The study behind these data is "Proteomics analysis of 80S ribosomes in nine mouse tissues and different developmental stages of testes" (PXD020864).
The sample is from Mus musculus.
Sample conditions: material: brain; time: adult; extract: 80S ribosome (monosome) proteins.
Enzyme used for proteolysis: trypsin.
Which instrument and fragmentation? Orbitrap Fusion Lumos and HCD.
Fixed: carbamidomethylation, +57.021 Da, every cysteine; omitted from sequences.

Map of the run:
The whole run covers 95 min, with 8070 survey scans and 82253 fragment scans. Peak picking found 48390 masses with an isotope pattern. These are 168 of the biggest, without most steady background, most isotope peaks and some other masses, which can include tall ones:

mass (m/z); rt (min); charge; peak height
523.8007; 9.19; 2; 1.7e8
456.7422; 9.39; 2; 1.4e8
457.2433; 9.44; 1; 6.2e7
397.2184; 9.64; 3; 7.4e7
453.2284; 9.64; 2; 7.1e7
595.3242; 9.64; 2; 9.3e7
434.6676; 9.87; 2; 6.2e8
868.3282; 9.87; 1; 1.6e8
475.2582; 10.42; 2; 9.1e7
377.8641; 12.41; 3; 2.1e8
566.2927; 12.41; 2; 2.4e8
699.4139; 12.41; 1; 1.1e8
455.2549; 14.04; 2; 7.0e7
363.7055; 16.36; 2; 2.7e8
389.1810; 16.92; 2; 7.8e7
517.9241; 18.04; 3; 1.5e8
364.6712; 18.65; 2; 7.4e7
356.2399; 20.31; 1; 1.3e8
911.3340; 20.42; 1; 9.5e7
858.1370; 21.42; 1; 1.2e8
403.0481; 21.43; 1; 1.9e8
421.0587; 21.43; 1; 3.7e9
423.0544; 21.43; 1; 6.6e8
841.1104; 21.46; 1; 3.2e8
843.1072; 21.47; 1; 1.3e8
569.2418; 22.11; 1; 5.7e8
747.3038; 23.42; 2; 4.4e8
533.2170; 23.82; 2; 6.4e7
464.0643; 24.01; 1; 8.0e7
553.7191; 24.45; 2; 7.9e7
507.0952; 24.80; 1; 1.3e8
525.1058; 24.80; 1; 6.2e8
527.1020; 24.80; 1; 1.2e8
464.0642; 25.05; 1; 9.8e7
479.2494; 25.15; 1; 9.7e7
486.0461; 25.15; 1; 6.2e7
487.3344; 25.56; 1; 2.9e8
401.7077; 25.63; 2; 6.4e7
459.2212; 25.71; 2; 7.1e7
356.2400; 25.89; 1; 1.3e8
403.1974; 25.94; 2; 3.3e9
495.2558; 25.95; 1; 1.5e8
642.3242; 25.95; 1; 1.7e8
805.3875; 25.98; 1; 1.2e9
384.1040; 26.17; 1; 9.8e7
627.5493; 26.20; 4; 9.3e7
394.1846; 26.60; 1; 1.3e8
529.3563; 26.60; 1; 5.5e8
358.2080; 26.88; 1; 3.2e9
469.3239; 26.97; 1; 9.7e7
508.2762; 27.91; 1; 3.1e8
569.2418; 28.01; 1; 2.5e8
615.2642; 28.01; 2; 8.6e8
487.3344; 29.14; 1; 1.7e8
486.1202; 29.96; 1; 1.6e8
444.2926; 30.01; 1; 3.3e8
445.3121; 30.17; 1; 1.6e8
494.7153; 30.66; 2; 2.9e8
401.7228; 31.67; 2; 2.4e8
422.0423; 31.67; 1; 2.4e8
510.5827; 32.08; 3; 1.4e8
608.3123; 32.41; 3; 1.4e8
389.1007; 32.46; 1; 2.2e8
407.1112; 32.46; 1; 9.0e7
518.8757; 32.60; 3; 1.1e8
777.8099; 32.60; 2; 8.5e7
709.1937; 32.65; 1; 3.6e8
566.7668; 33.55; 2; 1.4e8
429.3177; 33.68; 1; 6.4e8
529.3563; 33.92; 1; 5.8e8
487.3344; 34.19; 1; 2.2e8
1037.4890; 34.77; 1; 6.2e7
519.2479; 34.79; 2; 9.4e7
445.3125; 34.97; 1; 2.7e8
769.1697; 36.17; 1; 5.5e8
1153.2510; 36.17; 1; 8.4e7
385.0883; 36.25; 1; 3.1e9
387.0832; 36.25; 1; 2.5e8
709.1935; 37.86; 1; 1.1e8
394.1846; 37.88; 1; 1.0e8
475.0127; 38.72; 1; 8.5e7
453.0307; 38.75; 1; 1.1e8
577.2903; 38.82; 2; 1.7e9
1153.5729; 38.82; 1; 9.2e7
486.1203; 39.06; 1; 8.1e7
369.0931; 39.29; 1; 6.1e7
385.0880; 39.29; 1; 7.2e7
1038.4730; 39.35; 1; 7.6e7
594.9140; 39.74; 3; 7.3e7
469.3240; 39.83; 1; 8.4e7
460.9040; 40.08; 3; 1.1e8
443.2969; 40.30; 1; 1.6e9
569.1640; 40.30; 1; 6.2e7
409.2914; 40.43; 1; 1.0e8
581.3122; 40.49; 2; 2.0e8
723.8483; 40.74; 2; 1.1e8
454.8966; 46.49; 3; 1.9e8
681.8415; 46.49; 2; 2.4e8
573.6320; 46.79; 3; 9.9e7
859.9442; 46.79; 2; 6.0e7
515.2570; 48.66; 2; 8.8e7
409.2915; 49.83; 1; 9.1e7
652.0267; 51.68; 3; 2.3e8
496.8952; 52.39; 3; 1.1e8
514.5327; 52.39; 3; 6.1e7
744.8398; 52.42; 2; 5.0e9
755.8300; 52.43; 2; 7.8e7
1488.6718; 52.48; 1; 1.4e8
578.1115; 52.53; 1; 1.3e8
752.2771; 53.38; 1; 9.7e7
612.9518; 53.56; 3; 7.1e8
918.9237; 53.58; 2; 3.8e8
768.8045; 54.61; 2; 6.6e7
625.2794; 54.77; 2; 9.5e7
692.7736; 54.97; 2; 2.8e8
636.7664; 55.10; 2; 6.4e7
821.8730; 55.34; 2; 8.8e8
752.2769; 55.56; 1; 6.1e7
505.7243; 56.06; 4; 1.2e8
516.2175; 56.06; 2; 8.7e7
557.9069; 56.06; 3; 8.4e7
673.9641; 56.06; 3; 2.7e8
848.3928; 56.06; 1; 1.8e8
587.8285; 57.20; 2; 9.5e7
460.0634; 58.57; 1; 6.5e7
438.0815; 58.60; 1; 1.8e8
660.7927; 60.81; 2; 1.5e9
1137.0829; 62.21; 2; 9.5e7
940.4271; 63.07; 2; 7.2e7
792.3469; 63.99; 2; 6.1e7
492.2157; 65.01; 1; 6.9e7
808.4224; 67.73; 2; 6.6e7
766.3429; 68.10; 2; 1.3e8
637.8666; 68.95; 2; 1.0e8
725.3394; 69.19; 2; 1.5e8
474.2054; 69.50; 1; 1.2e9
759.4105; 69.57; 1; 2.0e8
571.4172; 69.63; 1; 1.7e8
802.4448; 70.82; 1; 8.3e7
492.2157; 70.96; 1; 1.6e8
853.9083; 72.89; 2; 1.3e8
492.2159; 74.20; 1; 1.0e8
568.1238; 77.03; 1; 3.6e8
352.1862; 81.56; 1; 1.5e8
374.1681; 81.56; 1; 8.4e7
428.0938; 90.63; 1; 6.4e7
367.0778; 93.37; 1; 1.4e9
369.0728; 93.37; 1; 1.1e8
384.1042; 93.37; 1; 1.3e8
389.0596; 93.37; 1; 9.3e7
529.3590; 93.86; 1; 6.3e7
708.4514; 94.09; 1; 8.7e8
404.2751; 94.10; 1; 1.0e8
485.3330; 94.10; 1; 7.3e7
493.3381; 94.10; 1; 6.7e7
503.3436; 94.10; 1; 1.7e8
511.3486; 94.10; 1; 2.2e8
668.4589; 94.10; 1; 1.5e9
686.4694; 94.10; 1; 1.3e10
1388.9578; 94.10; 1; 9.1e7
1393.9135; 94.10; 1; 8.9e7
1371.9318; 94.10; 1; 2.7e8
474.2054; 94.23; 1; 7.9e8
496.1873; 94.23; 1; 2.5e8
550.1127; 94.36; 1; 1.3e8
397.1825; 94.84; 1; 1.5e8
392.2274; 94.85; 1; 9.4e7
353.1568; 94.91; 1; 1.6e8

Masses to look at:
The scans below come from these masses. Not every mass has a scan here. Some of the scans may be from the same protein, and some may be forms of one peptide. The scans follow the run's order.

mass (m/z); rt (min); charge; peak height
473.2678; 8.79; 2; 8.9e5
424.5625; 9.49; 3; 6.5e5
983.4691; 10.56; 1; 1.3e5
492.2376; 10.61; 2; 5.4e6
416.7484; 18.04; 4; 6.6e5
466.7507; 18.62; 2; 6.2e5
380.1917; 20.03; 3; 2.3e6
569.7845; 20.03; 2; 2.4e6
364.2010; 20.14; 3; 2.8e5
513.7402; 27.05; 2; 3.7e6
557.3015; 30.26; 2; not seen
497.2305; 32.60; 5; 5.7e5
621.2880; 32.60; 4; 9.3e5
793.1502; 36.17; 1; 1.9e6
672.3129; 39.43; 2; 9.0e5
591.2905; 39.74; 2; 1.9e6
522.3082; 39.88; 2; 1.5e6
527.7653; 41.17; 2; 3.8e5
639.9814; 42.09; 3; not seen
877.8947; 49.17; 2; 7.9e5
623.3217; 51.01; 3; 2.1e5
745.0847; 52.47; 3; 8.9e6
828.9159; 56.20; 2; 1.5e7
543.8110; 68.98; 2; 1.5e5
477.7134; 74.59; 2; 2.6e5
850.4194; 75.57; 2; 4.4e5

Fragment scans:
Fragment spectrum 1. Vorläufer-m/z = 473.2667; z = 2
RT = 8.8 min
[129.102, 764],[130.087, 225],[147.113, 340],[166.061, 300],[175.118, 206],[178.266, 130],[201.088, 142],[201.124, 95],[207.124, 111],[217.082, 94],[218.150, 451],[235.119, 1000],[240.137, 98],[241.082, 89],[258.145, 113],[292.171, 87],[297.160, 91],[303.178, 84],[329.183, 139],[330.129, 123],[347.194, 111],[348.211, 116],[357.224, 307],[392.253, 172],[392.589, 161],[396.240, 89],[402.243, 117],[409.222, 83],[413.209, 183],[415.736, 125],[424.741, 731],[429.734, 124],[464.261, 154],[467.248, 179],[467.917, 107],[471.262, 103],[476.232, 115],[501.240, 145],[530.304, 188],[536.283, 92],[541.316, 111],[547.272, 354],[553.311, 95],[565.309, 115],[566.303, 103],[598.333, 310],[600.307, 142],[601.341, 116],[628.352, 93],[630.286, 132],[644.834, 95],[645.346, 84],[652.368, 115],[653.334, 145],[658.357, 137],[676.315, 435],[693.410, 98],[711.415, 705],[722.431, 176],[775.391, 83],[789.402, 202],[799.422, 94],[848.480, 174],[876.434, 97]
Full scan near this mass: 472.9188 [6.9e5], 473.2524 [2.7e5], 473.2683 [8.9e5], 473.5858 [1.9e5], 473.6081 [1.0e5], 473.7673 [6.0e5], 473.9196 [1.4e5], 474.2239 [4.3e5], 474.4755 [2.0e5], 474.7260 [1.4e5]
Ion assignments: 147.113 [y1], 541.316 [y4], 598.333 [y5], 711.415 [y6], 848.480 [y7], 424.741 [y7(2+)], 235.119 [b2], 799.422 [b7], 129.102 [y1-H2O], 130.087 [y1-NH3], 258.145 [y2-H2O], 693.410 [y6-H2O], 415.736 [y7-H2O(2+)], 652.368 [b6-H2O], 207.124 [a2], 464.261 [precursor-H2O(2+)]
Peptide call: PHLGKHEK (very strong, 99%)

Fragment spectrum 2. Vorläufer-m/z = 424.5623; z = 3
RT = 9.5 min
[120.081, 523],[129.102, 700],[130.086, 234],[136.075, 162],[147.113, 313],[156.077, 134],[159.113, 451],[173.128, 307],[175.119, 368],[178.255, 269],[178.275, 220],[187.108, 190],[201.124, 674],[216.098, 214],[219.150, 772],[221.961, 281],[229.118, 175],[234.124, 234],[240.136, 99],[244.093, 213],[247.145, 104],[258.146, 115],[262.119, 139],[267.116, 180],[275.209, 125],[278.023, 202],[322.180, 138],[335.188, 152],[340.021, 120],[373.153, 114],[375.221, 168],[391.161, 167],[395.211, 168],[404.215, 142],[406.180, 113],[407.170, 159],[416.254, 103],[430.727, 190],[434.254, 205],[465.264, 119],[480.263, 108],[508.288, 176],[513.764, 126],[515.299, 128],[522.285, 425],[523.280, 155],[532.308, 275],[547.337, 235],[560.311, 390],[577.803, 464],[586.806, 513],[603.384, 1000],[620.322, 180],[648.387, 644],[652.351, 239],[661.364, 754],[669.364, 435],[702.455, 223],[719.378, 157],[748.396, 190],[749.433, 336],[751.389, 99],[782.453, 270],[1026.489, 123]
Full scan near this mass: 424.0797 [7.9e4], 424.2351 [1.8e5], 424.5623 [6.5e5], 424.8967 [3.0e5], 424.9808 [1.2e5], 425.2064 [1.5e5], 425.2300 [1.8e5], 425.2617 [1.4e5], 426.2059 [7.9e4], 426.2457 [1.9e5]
Ion assignments: 147.113 [y1], 404.215 [y3], 532.308 [y4], 669.364 [y5], 335.188 [y5(2+)], 782.453 [y6], 465.264 [y7(2+)], 522.285 [y8(2+)], 586.806 [y9(2+)], 229.118 [b2], 129.102 [y1-H2O], 130.086 [y1-NH3], 258.146 [y2-H2O], 577.803 [y9-H2O(2+)], 201.124 [a2], 373.153 [int. ENF-H2O], 391.161 [int. ENF], 120.081 [Imm-F]
Peptide call: VENFIHKQEK (very strong, 99%)

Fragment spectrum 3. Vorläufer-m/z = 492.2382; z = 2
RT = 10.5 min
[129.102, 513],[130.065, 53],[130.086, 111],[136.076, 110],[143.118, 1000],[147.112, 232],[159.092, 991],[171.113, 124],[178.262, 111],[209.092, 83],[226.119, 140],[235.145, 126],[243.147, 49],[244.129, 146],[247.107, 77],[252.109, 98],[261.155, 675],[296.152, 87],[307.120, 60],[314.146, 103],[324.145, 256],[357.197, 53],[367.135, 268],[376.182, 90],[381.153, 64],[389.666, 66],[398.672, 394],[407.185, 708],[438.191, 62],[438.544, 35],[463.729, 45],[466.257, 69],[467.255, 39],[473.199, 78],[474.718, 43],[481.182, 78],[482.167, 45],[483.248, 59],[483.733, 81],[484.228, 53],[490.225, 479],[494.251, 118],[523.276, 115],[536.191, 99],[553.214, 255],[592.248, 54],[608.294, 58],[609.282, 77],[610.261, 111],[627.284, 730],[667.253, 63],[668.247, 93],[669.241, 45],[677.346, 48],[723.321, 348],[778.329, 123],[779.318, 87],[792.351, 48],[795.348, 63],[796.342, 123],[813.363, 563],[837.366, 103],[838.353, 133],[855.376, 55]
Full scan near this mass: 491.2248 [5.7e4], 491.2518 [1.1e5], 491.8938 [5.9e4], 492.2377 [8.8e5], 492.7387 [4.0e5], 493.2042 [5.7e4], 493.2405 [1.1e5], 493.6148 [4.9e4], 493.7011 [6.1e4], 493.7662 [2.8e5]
Ion assignments: 147.112 [y1], 261.155 [y2], 376.182 [y3], 490.225 [y4], 627.284 [y5], 314.146 [y5(2+)], 813.363 [y6], 407.185 [y6(2+)], 463.729 [y7(2+)], 171.113 [b2], 494.251 [b4], 608.294 [b5], 723.321 [b6], 837.366 [b7], 129.102 [y1-H2O], 130.086 [y1-NH3], 243.147 [y2-H2O], 244.129 [y2-NH3], 473.199 [y4-NH3], 610.261 [y5-NH3], 795.348 [y6-H2O], 796.342 [y6-NH3], 398.672 [y6-NH3(2+)], 143.118 [a2], 466.257 [a4], 252.109 [int. HN], 296.152 [int. WH-CO], 324.145 [int. WH], 367.135 [int. HND], 438.191 [int. WHN], 481.182 [int. HNDN], 553.214 [int. WHND], 159.092 [Imm-W]
Peptide call: GIWHNDNK (very strong, 99%)

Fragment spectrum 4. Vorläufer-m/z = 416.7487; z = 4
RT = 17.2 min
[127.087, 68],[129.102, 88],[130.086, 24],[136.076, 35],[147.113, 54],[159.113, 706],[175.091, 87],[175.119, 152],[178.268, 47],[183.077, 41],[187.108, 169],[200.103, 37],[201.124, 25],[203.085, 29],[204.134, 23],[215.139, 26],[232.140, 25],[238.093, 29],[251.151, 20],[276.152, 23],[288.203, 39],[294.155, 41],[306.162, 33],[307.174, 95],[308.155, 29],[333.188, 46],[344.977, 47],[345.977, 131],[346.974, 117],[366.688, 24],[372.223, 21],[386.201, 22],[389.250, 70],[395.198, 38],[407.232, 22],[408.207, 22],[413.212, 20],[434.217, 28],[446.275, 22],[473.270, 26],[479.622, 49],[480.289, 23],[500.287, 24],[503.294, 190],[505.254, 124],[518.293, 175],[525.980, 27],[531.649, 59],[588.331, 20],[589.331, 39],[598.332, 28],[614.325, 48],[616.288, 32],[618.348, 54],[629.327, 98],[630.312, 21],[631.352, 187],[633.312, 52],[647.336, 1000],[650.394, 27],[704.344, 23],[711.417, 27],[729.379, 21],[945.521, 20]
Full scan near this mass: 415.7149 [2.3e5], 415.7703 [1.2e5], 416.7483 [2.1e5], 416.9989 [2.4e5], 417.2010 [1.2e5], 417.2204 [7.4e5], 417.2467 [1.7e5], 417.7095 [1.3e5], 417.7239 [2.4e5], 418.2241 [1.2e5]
Compared with scan 1, this peptide measures about 718.45 Da heavier. Shared peaks include that scan's y1, y5 and y6.
Ion assignments: 147.113 [y1], 276.152 [y2], 413.212 [y3], 598.332 [y5], 711.417 [y6], 945.521 [y8], 473.270 [y8(2+)], 650.394 [y11(2+)], 479.622 [y12(3+)], 531.649 [y14(3+)], 129.102 [y1-H2O], 130.086 [y1-NH3], 395.198 [y3-H2O]
Peptide call: AGVHIKLPHLGKHEK (strong, 90%)

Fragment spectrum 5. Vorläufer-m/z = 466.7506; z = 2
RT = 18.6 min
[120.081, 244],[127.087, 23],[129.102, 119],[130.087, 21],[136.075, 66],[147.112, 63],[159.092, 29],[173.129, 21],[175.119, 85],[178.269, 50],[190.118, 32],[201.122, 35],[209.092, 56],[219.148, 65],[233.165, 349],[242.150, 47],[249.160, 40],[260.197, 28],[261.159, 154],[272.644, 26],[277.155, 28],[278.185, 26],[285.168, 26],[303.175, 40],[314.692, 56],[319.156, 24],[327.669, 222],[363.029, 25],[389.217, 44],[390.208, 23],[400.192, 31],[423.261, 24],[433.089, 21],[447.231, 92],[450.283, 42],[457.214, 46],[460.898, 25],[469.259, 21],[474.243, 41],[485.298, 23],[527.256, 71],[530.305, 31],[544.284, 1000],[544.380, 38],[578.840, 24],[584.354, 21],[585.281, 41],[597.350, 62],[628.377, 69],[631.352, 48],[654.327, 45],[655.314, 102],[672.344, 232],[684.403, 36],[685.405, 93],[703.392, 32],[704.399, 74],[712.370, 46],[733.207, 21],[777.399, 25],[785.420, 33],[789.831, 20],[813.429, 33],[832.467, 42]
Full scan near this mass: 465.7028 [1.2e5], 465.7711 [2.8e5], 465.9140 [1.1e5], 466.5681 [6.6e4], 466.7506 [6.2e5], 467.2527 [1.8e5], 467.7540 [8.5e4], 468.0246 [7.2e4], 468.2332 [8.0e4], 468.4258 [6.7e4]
Ion assignments: 175.119 [y1], 303.175 [y2], 390.208 [y3], 447.231 [y4], 544.284 [y5], 272.644 [y5(2+)], 672.344 [y6], 785.420 [y7], 261.159 [b2], 389.217 [b3], 285.168 [y2-H2O], 527.256 [y5-NH3], 654.327 [y6-H2O], 655.314 [y6-NH3], 327.669 [y6-H2O(2+)], 233.165 [a2], 242.150 [int. LQ], 120.081 [Imm-F]
Peptide call: FLQPGSQR (very strong, 99%)

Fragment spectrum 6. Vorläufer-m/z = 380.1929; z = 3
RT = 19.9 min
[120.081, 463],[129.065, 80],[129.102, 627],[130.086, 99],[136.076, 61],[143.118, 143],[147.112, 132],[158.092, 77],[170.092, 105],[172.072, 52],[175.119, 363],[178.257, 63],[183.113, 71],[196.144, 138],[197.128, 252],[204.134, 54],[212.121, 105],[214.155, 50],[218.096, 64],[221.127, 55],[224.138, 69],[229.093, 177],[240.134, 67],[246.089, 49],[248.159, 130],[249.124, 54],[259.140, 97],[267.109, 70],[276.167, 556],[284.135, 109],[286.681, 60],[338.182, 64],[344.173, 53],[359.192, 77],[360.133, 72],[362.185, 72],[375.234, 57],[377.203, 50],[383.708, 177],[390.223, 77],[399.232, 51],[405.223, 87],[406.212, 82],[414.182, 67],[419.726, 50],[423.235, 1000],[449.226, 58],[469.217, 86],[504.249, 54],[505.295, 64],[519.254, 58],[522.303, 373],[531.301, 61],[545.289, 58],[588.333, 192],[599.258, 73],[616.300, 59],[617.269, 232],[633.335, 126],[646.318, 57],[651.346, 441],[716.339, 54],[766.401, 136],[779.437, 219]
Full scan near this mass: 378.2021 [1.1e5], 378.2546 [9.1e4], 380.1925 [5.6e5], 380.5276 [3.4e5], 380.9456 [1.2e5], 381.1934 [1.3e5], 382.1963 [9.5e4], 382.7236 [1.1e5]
Ion assignments: 175.119 [y1], 276.167 [y2], 423.235 [y3], 212.121 [y3(2+)], 522.303 [y4], 651.346 [y5], 779.437 [y6], 390.223 [y6(2+)], 229.093 [b3], 360.133 [b4], 617.269 [b6], 716.339 [b7], 158.092 [y1-NH3], 259.140 [y2-NH3], 405.223 [y3-H2O], 406.212 [y3-NH3], 633.335 [y5-H2O], 504.249 [y8-NH3(2+)], 599.258 [b6-H2O], 172.072 [int. GN], 218.096 [int. NM-CO], 221.127 [int. FT-CO], 246.089 [int. NM], 249.124 [int. FT], 120.081 [Imm-F]
Peptide call: GGNMKEVFTR (very strong, 99%)

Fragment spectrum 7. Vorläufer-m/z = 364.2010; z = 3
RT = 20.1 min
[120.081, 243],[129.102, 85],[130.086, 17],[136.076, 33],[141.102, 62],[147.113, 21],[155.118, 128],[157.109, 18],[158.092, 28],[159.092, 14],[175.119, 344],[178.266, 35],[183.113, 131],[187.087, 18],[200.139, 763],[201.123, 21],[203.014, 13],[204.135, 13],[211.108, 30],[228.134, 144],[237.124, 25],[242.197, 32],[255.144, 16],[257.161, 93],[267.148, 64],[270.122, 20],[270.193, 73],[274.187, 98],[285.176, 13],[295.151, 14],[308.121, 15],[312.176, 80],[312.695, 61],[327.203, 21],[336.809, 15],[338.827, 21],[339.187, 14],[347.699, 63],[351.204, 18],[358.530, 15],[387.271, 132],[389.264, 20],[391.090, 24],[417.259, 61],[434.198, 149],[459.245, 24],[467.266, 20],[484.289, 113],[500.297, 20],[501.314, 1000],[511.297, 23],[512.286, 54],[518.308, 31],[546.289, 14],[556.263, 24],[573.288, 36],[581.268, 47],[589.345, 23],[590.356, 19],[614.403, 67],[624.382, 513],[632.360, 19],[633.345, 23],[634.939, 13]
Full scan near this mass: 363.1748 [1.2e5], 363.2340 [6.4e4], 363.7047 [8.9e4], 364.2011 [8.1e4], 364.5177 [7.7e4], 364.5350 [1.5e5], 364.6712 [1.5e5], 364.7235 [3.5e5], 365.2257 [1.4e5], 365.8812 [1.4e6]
Ion assignments: 175.119 [y1], 312.176 [y2], 459.245 [y3], 573.288 [y4], 270.193 [b2], 417.259 [b3], 518.308 [b4], 632.360 [b5], 157.109 [y1-H2O], 158.092 [y1-NH3], 295.151 [y2-NH3], 556.263 [y4-NH3], 500.297 [b4-H2O], 242.197 [a2], 389.264 [a3], 358.530 [precursor-NH3(3+)], 120.081 [Imm-F]
Peptide call: RLFTNFHR (very strong, 99%)

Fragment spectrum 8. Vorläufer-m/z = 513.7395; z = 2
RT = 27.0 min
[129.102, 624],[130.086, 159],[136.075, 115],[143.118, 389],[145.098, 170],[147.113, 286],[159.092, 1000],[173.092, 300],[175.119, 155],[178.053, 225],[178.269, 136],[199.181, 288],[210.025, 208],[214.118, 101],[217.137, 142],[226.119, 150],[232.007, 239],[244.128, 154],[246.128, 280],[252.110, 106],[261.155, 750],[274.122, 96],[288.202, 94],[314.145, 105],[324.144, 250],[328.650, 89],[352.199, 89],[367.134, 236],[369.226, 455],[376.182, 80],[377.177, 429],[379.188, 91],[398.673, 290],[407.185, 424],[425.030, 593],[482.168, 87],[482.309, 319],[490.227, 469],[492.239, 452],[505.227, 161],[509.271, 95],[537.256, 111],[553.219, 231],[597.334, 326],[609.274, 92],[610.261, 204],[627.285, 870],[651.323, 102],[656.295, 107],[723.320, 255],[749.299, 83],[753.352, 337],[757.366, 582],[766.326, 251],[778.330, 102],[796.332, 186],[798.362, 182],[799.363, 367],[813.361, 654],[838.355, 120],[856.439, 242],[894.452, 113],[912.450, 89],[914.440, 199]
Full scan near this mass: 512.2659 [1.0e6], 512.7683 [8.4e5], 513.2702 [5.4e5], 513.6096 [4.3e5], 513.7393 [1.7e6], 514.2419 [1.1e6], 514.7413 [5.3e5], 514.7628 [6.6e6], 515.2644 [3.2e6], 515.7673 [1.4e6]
Compared with scan 3, this peptide measures about 43.00 Da heavier. The peaks in common include scan 3's y1, y2, y3, y4, y5, y5(2+), y6 and y6(2+). Moved by the same mass: scan 3's b2 to 214.118, b4 to 537.256, b6 to 766.326.
Ion assignments: 147.113 [y1], 261.155 [y2], 376.182 [y3], 490.227 [y4], 627.285 [y5], 314.145 [y5(2+)], 813.361 [y6], 407.185 [y6(2+)], 214.118 [b2], 537.256 [b4], 766.326 [b6], 129.102 [y1-H2O], 130.086 [y1-NH3], 244.128 [y2-NH3], 609.274 [y5-H2O], 610.261 [y5-NH3], 796.332 [y6-NH3], 398.673 [y6-NH3(2+)], 749.299 [b6-NH3], 505.227 [precursor-NH3(2+)], 367.134 [int. HND], 553.219 [int. WHND], 159.092 [Imm-W]
Peptide call: [Carbamyl]-GIWHNDNK (strong, 90%)

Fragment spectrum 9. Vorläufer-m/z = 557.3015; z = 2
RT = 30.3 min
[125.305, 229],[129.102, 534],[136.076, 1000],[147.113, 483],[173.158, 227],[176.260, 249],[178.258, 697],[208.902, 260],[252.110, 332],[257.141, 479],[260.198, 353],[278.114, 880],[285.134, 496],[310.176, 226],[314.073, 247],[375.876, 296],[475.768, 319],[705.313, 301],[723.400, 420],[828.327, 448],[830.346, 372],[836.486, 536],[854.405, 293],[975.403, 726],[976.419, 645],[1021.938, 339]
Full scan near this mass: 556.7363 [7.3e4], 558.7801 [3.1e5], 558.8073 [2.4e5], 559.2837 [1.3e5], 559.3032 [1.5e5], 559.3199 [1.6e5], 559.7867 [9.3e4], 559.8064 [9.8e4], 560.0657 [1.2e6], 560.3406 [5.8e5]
Ion assignments: 147.113 [y1], 260.198 [y2], 723.400 [y6], 836.486 [y7], 475.768 [y8(2+)], 278.114 [b2], 854.405 [b7], 129.102 [y1-H2O], 136.076 [Imm-Y]
Peptide call: YNLYGKDLK (very strong, 99%)

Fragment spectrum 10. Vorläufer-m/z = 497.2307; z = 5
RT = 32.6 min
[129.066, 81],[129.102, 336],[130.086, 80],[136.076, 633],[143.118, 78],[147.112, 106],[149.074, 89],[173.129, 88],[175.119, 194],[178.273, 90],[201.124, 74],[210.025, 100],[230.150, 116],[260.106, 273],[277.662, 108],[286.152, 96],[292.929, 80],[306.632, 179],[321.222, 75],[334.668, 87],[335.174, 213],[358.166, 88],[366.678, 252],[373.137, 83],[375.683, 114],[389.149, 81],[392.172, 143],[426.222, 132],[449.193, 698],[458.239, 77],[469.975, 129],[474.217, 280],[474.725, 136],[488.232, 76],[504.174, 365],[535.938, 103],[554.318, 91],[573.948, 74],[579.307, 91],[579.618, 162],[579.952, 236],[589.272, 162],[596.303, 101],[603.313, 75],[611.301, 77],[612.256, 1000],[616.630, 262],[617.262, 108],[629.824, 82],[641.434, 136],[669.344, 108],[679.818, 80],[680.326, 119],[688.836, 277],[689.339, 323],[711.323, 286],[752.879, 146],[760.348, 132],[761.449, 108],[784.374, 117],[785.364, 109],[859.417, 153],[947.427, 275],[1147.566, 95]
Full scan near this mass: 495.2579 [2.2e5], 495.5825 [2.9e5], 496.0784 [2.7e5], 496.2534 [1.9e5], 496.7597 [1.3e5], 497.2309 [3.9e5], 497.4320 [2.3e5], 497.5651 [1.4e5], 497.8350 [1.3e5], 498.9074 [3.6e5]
Ion assignments: 175.119 [y1], 426.222 [y3], 554.318 [y4], 277.662 [y4(2+)], 669.344 [y5], 335.174 [y5(2+)], 784.374 [y6], 947.427 [y7], 474.217 [y7(2+)], 688.836 [y11(2+)], 752.879 [y12(2+)], 535.938 [y13(3+)], 579.618 [y14(3+)], 260.106 [b2], 389.149 [b3], 504.174 [b4], 617.262 [b5], 680.326 [y11-NH3(2+)], 373.137 [int. QED], 136.076 [Imm-Y], 579.952 [y14(3+) iso1], 689.339 [y11(2+) iso1]
Peptide call: MQEDIEMTKTQSIYDDKNHR (very strong, 99%)

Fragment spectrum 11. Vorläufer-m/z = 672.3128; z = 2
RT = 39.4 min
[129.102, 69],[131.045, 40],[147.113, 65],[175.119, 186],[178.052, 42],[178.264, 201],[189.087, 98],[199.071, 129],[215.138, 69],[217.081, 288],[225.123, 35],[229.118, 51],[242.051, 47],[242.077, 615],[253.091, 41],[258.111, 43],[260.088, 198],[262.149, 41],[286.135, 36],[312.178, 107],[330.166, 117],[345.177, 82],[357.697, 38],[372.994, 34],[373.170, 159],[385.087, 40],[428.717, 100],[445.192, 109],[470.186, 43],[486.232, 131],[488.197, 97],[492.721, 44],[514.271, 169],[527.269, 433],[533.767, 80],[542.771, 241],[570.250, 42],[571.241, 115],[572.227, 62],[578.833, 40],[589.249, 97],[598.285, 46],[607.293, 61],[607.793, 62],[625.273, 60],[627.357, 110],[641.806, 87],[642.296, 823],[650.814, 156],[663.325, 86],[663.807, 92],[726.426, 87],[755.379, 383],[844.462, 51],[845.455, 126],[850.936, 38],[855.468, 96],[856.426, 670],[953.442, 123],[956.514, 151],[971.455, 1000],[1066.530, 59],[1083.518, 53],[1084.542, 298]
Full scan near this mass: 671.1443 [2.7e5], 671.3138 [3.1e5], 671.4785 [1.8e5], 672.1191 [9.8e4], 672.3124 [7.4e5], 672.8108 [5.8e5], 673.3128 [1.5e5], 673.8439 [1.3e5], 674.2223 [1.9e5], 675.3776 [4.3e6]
Ion assignments: 175.119 [y1], 312.178 [y2], 527.269 [y4], 642.296 [y5], 755.379 [y6], 856.426 [y7], 428.717 [y7(2+)], 971.455 [y8], 486.232 [y8(2+)], 1084.542 [y9], 542.771 [y9(2+)], 607.293 [y10(2+)], 131.045 [b1], 260.088 [b2], 373.170 [b3], 488.197 [b4], 589.249 [b5], 625.273 [y5-NH3], 953.442 [y8-H2O], 1066.530 [y9-H2O], 533.767 [y9-H2O(2+)], 598.285 [y10-H2O(2+)], 242.077 [b2-H2O], 470.186 [b4-H2O], 571.241 [b5-H2O], 345.177 [a3], 189.087 [int. DT-CO], 199.071 [int. DT-H2O], 215.138 [int. TI], 217.081 [int. DT], 229.118 [int. LD], 330.166 [int. LDT], 445.192 [int. DTID], 607.793 [y10(2+) iso1]
Peptide call: [Carbamyl]-SELDTIDSQHR (strong, 90%)

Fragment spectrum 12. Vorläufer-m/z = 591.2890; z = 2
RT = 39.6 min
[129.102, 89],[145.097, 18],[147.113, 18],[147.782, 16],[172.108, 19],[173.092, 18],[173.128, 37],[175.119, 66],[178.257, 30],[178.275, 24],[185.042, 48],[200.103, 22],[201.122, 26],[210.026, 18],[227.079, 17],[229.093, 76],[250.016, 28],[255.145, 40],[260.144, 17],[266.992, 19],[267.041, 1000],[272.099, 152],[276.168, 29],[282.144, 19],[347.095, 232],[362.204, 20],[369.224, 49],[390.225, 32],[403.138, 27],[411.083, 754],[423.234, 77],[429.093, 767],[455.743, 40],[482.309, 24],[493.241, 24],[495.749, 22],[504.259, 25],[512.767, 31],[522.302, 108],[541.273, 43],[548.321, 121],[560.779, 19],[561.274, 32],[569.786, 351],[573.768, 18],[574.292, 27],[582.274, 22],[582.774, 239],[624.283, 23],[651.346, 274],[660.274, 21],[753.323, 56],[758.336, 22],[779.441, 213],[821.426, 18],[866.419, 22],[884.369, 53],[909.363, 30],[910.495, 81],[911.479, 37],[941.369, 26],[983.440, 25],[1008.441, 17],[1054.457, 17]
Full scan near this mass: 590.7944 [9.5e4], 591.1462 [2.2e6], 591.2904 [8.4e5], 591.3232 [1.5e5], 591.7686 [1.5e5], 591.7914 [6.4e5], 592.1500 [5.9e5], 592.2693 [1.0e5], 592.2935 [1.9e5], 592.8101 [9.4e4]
Against scan 6, this peptide measures about 43.01 Da heavier. Shared peaks include scan 6's y1, y2, y3, y4, y5, y6 and y6(2+). Moved by the same mass: scan 6's b3 to 272.099, b4 to 403.138, b6 to 660.274.
Ion assignments: 175.119 [y1], 276.168 [y2], 423.234 [y3], 522.302 [y4], 651.346 [y5], 779.441 [y6], 390.225 [y6(2+)], 455.743 [y7(2+)], 512.767 [y8(2+)], 541.273 [y9(2+)], 272.099 [b3], 403.138 [b4], 660.274 [b6], 504.259 [y8-NH3(2+)], 582.774 [precursor-NH3(2+)]
Peptide call: [Carbamyl]-GGNMKEVFTR (strong, 85%)

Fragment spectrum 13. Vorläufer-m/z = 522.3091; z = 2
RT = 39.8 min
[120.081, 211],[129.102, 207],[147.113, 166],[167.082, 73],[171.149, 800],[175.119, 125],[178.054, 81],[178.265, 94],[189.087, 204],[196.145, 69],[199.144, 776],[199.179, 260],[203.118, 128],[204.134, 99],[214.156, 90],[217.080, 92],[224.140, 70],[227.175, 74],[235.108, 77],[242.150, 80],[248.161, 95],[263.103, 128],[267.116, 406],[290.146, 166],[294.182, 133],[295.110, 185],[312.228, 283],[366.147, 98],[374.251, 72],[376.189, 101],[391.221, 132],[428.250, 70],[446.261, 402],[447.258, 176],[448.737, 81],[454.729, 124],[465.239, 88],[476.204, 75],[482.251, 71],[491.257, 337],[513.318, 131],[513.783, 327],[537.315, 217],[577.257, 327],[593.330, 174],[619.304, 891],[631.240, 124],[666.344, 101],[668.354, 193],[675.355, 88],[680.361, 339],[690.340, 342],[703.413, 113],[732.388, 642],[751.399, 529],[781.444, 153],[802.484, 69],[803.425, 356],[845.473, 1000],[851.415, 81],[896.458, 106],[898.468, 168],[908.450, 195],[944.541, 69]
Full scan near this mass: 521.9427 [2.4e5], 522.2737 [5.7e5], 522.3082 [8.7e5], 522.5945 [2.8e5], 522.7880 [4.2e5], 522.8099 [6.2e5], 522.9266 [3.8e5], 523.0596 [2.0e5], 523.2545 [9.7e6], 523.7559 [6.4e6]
Ion assignments: 147.113 [y1], 204.134 [y2], 447.258 [y5], 619.304 [y7], 732.388 [y8], 845.473 [y9], 944.541 [y10], 199.144 [b2], 312.228 [b3], 129.102 [y1-H2O], 171.149 [a2]
Peptide call: VVLIGDSGVGK (very strong, 99%)
Looks chimeric with: M[Oxidation]FASFPTTK/2 at m/z 523.25, with 248.161 [y2], 295.110 [b2], 366.147 [b3], 446.261 [y4], 593.330 [y5], 680.361 [y6], 751.399 [y7], 898.468 [y8]

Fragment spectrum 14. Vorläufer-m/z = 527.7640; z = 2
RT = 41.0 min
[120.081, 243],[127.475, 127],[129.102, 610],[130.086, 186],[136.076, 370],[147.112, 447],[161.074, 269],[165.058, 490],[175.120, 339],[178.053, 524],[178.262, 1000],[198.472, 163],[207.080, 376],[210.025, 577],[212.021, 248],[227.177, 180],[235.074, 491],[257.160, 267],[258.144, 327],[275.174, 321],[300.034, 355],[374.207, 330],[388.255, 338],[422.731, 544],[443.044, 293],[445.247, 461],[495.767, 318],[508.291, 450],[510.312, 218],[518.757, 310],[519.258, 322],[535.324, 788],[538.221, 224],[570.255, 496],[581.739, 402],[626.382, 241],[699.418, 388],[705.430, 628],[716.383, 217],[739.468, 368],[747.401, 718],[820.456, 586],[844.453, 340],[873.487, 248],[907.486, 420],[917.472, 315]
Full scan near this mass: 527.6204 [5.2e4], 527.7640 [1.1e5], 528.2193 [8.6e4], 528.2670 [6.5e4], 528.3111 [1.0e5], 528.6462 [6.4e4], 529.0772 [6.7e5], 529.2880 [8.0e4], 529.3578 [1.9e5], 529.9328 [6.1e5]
Ion assignments: 147.112 [y1], 275.174 [y2], 388.255 [y3], 535.324 [y4], 705.430 [y6], 820.456 [y7], 907.486 [y8], 235.074 [b2], 129.102 [y1-H2O], 130.086 [y1-NH3], 257.160 [y2-H2O], 258.144 [y2-NH3], 445.247 [y8-H2O(2+)], 207.080 [a2], 495.767 [precursor-CH4SO(2+)], 518.757 [precursor-H2O(2+)], 519.258 [precursor-NH3(2+)], 120.081 [Imm-F]
Peptide call: M[Oxidation]SDGLFLQK (very strong, 99%)

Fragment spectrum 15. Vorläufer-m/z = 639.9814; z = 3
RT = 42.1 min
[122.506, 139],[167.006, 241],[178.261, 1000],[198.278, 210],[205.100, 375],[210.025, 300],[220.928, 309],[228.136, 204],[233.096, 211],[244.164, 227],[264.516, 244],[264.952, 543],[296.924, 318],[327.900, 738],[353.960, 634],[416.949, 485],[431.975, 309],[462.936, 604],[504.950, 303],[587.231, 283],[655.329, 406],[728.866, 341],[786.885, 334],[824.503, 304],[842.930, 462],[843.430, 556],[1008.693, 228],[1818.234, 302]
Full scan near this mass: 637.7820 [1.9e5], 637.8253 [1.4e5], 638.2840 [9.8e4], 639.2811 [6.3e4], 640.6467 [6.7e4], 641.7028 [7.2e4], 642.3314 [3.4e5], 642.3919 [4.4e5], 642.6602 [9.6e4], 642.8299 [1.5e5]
Ion assignments: 655.329 [y11(2+)], 728.866 [y12(2+)], 842.930 [y14(2+)], 233.096 [b2], 205.100 [a2], 843.430 [y14(2+) iso1]
Peptide call: TMLDFPQHVSSDREVR as its M+1 isotope (weak, 60%)

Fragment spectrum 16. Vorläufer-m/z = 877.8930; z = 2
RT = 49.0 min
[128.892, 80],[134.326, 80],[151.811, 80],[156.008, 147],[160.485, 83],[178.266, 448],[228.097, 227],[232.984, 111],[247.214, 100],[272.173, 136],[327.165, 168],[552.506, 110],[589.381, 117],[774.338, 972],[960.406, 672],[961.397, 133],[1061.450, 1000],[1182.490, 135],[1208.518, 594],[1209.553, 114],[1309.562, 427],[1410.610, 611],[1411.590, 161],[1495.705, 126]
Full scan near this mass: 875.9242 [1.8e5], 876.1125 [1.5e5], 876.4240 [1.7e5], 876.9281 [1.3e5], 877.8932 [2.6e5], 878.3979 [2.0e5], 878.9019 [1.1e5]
Ion assignments: 272.173 [y2], 774.338 [y6], 960.406 [y8], 1061.450 [y9], 1208.518 [y10], 1309.562 [y11], 1410.610 [y12], 228.097 [b3-H2O], 327.165 [b4-H2O]
Peptide call: ASSVTTFTGEPNMCPR (strong, 90%)

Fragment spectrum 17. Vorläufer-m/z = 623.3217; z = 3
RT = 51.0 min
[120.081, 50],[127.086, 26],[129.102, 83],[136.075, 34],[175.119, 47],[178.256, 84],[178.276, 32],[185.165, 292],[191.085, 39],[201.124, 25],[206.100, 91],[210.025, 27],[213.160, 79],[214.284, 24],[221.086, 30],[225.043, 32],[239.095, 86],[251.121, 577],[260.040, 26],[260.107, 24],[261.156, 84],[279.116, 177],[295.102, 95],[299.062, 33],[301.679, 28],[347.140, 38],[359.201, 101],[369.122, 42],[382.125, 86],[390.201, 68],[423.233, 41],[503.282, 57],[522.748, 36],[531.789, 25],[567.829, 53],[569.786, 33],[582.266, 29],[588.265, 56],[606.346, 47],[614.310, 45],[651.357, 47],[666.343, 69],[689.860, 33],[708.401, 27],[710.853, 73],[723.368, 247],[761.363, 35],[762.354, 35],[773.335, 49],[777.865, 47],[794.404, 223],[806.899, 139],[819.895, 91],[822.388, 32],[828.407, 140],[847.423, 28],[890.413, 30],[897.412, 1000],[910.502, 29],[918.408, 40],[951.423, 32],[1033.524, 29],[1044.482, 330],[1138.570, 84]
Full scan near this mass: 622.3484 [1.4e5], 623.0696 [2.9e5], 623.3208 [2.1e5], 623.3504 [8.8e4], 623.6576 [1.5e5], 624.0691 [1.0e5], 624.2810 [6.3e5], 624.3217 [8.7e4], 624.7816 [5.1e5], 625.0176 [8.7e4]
Ion assignments: 175.119 [y1], 423.233 [y3], 1138.570 [y10], 569.786 [y10(2+)], 806.899 [y14(2+)], 723.368 [b13(2+)], 847.423 [b15(2+)], 120.081 [Imm-F]
Peptide call: [Carbamyl]-VISMQKGGNMKEVFTR (very weak, 20%); alternatively VISMQK[Carbamyl]GGNMKEVFTR (very weak, 5%)
Same sequence; the site is what is uncertain.

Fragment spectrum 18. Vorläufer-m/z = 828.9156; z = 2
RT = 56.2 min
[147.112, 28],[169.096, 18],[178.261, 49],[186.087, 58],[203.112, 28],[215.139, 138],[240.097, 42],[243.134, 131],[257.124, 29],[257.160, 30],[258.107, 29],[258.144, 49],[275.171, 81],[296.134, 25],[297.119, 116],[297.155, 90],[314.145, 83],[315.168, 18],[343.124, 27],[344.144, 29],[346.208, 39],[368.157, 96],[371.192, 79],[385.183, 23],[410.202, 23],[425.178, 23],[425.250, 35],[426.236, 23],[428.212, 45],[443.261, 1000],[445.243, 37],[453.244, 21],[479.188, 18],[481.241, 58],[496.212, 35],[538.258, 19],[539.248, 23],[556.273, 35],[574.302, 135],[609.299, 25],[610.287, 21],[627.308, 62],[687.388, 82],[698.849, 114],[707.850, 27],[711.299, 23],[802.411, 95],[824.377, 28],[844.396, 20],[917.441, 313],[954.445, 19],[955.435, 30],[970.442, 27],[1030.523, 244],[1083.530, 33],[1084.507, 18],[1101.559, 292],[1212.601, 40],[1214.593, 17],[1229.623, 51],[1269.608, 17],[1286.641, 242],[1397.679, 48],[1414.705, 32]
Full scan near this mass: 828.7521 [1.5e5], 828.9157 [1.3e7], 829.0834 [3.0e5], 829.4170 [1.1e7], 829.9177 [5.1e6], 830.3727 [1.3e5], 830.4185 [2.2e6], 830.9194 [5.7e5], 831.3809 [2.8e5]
Ion assignments: 147.112 [y1], 275.171 [y2], 346.208 [y3], 443.261 [y4], 574.302 [y5], 687.388 [y6], 802.411 [y7], 917.441 [y8], 1030.523 [y9], 1101.559 [y10], 1229.623 [y11], 1286.641 [y12], 1414.705 [y13], 707.850 [y13(2+)], 243.134 [b2], 371.192 [b3], 428.212 [b4], 556.273 [b5], 627.308 [b6], 970.442 [b9], 1083.530 [b10], 257.160 [y2-H2O], 258.144 [y2-NH3], 425.250 [y4-H2O], 426.236 [y4-NH3], 1212.601 [y11-NH3], 1269.608 [y12-NH3], 1397.679 [y13-NH3], 698.849 [y13-H2O(2+)], 410.202 [b4-H2O], 538.258 [b5-H2O], 539.248 [b5-NH3], 609.299 [b6-H2O], 610.287 [b6-NH3], 215.139 [a2], 169.096 [int. PA], 186.087 [int. QG], 240.097 [int. EQ-H2O], 257.124 [int. GQA], 258.107 [int. EQ], 297.155 [int. PAQ], 314.145 [int. QGQ], 344.144 [int. IDD], 385.183 [int. QGQA]
Peptide call: LEQGQAIDDLMPAQK (very strong, 99%)

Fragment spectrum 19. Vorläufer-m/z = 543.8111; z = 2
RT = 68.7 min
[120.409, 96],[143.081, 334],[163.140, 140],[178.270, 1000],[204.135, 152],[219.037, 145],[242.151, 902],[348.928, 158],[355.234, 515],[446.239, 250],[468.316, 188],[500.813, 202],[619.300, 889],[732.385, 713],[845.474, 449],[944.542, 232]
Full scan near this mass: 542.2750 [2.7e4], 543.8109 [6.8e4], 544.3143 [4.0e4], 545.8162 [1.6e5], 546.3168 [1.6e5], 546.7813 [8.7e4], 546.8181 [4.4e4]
Relative to scan 13, the neutral mass is about 43.00 Da heavier. Shared peaks include that scan's y2, y7, y8, y9 and y10. Shifted by that mass: that scan's b2 to 242.151, b3 to 355.234.
Ion assignments: 204.135 [y2], 619.300 [y7], 732.385 [y8], 845.474 [y9], 944.542 [y10], 143.081 [b1], 242.151 [b2], 355.234 [b3], 468.316 [b4]
Peptide call: [Carbamyl]-VVLIGDSGVGK (strong, 90%)

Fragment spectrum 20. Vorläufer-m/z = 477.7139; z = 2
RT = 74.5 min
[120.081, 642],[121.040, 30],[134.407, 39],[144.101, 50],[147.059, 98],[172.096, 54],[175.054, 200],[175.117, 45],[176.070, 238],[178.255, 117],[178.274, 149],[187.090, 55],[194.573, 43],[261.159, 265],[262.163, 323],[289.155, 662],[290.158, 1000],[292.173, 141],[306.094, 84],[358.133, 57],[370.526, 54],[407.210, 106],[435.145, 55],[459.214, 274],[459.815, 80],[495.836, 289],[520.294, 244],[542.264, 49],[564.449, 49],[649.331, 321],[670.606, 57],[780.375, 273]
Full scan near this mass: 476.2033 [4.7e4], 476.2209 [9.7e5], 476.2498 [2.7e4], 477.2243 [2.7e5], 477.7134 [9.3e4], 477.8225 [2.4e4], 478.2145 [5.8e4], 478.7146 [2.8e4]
Ion assignments: 175.117 [y1], 407.210 [y3], 520.294 [y4], 649.331 [y5], 780.375 [y6], 175.054 [b1], 306.094 [b2], 435.145 [b3], 147.059 [a1]
Peptide call: [Carbamyl]-MMEIMTR (strong, 90%)

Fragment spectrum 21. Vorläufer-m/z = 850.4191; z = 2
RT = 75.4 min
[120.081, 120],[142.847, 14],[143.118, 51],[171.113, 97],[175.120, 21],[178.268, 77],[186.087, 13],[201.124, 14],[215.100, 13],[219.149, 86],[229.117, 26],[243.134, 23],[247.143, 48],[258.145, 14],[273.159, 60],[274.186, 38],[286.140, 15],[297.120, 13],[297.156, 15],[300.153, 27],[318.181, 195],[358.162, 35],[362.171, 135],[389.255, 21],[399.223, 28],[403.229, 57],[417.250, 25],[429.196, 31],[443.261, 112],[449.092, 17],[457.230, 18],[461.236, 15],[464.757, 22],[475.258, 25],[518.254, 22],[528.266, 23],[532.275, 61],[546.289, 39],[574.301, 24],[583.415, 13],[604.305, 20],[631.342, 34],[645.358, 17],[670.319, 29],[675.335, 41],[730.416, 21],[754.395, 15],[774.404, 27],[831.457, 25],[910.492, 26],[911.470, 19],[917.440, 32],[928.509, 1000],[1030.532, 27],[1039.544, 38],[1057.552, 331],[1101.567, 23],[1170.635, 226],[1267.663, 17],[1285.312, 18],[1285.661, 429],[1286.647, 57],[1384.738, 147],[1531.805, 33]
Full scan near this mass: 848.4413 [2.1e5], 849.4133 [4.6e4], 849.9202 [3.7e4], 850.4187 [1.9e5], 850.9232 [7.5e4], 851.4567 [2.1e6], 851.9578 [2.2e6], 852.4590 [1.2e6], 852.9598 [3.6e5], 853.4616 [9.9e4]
Ion assignments: 443.261 [y4], 574.301 [y5], 917.440 [y8], 1030.532 [y9], 1101.567 [y10], 1286.647 [y12], 286.140 [b2], 670.319 [b6], 258.145 [a2]
Peptide call: [Carbamyl]-LEQGQAIDDLMPAQK (weak, 40%)

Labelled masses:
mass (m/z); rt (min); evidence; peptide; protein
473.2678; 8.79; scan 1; PHLGKHEK; Ckb
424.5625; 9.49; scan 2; VENFIHKQEK; Pitpna
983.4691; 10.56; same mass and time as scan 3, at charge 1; GIWHNDNK; Ckb (or a close relative)
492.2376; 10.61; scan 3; GIWHNDNK; Ckb (or a close relative)
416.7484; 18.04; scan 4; AGVHIKLPHLGKHEK; Ckb
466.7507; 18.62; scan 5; FLQPGSQR; Gsta4 (or a close relative)
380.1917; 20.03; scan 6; GGNMKEVFTR; Ckb
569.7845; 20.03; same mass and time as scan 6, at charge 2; GGNMKEVFTR; Ckb
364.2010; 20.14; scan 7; RLFTNFHR; Pitpna
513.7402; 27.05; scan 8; [Carbamyl]-GIWHNDNK; Ckb (or a close relative)
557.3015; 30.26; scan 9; YNLYGKDLK; Gsta4
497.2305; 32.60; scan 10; MQEDIEMTKTQSIYDDKNHR; Slc1a2
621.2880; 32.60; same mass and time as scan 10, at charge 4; MQEDIEMTKTQSIYDDKNHR; Slc1a2
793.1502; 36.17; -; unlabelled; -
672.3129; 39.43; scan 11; [Carbamyl]-SELDTIDSQHR; Slc1a2
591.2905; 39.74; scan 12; [Carbamyl]-GGNMKEVFTR; Ckb
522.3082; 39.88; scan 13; VVLIGDSGVGK; Rab11b (or a close relative)
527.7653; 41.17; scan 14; M[Oxidation]SDGLFLQK; Idh3a
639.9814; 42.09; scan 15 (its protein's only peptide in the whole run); TMLDFPQHVSSDREVR as its M+1 isotope (uncertain); Nln, if the peptide is right (rests on one peptide)
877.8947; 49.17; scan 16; ASSVTTFTGEPNMCPR; Crip2
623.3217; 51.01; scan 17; [Carbamyl]-VISMQKGGNMKEVFTR (only a guess); Ckb, if the peptide is right
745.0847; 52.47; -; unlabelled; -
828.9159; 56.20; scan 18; LEQGQAIDDLMPAQK; Ckb
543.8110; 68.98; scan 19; [Carbamyl]-VVLIGDSGVGK; Rab11b (or a close relative)
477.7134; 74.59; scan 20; [Carbamyl]-MMEIMTR; Rps3a
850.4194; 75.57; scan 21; [Carbamyl]-LEQGQAIDDLMPAQK (only a guess); Ckb, if the peptide is right

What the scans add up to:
- Scans 1, 3, 4, 6, 8, 12 and 18: 5 peptides of Creatine kinase B-type (Ckb, Q04447). These scans cover residues 216-223, 243-252, 293-307 and 367-381 of its 381 residues. 1 of the peptides could also come from a close relative. Scans 17 and 21 may belong here too.
- Scans 2 and 7: 2 peptides of Phosphatidylinositol transfer protein alpha isoform (Pitpna, P53810). These scans cover residues 210-227 of its 271 residues.
- Scans 5 and 9: 2 peptides of Glutathione S-transferase A4 (Gsta4, P24472). These scans cover residues 79-87 and 197-204 of its 222 residues. 1 of the peptides could also come from a close relative.
- Scans 10 and 11: 2 peptides of Excitatory amino acid transporter 2 (Slc1a2, P43006). These scans cover residues 498-528 of its 572 residues.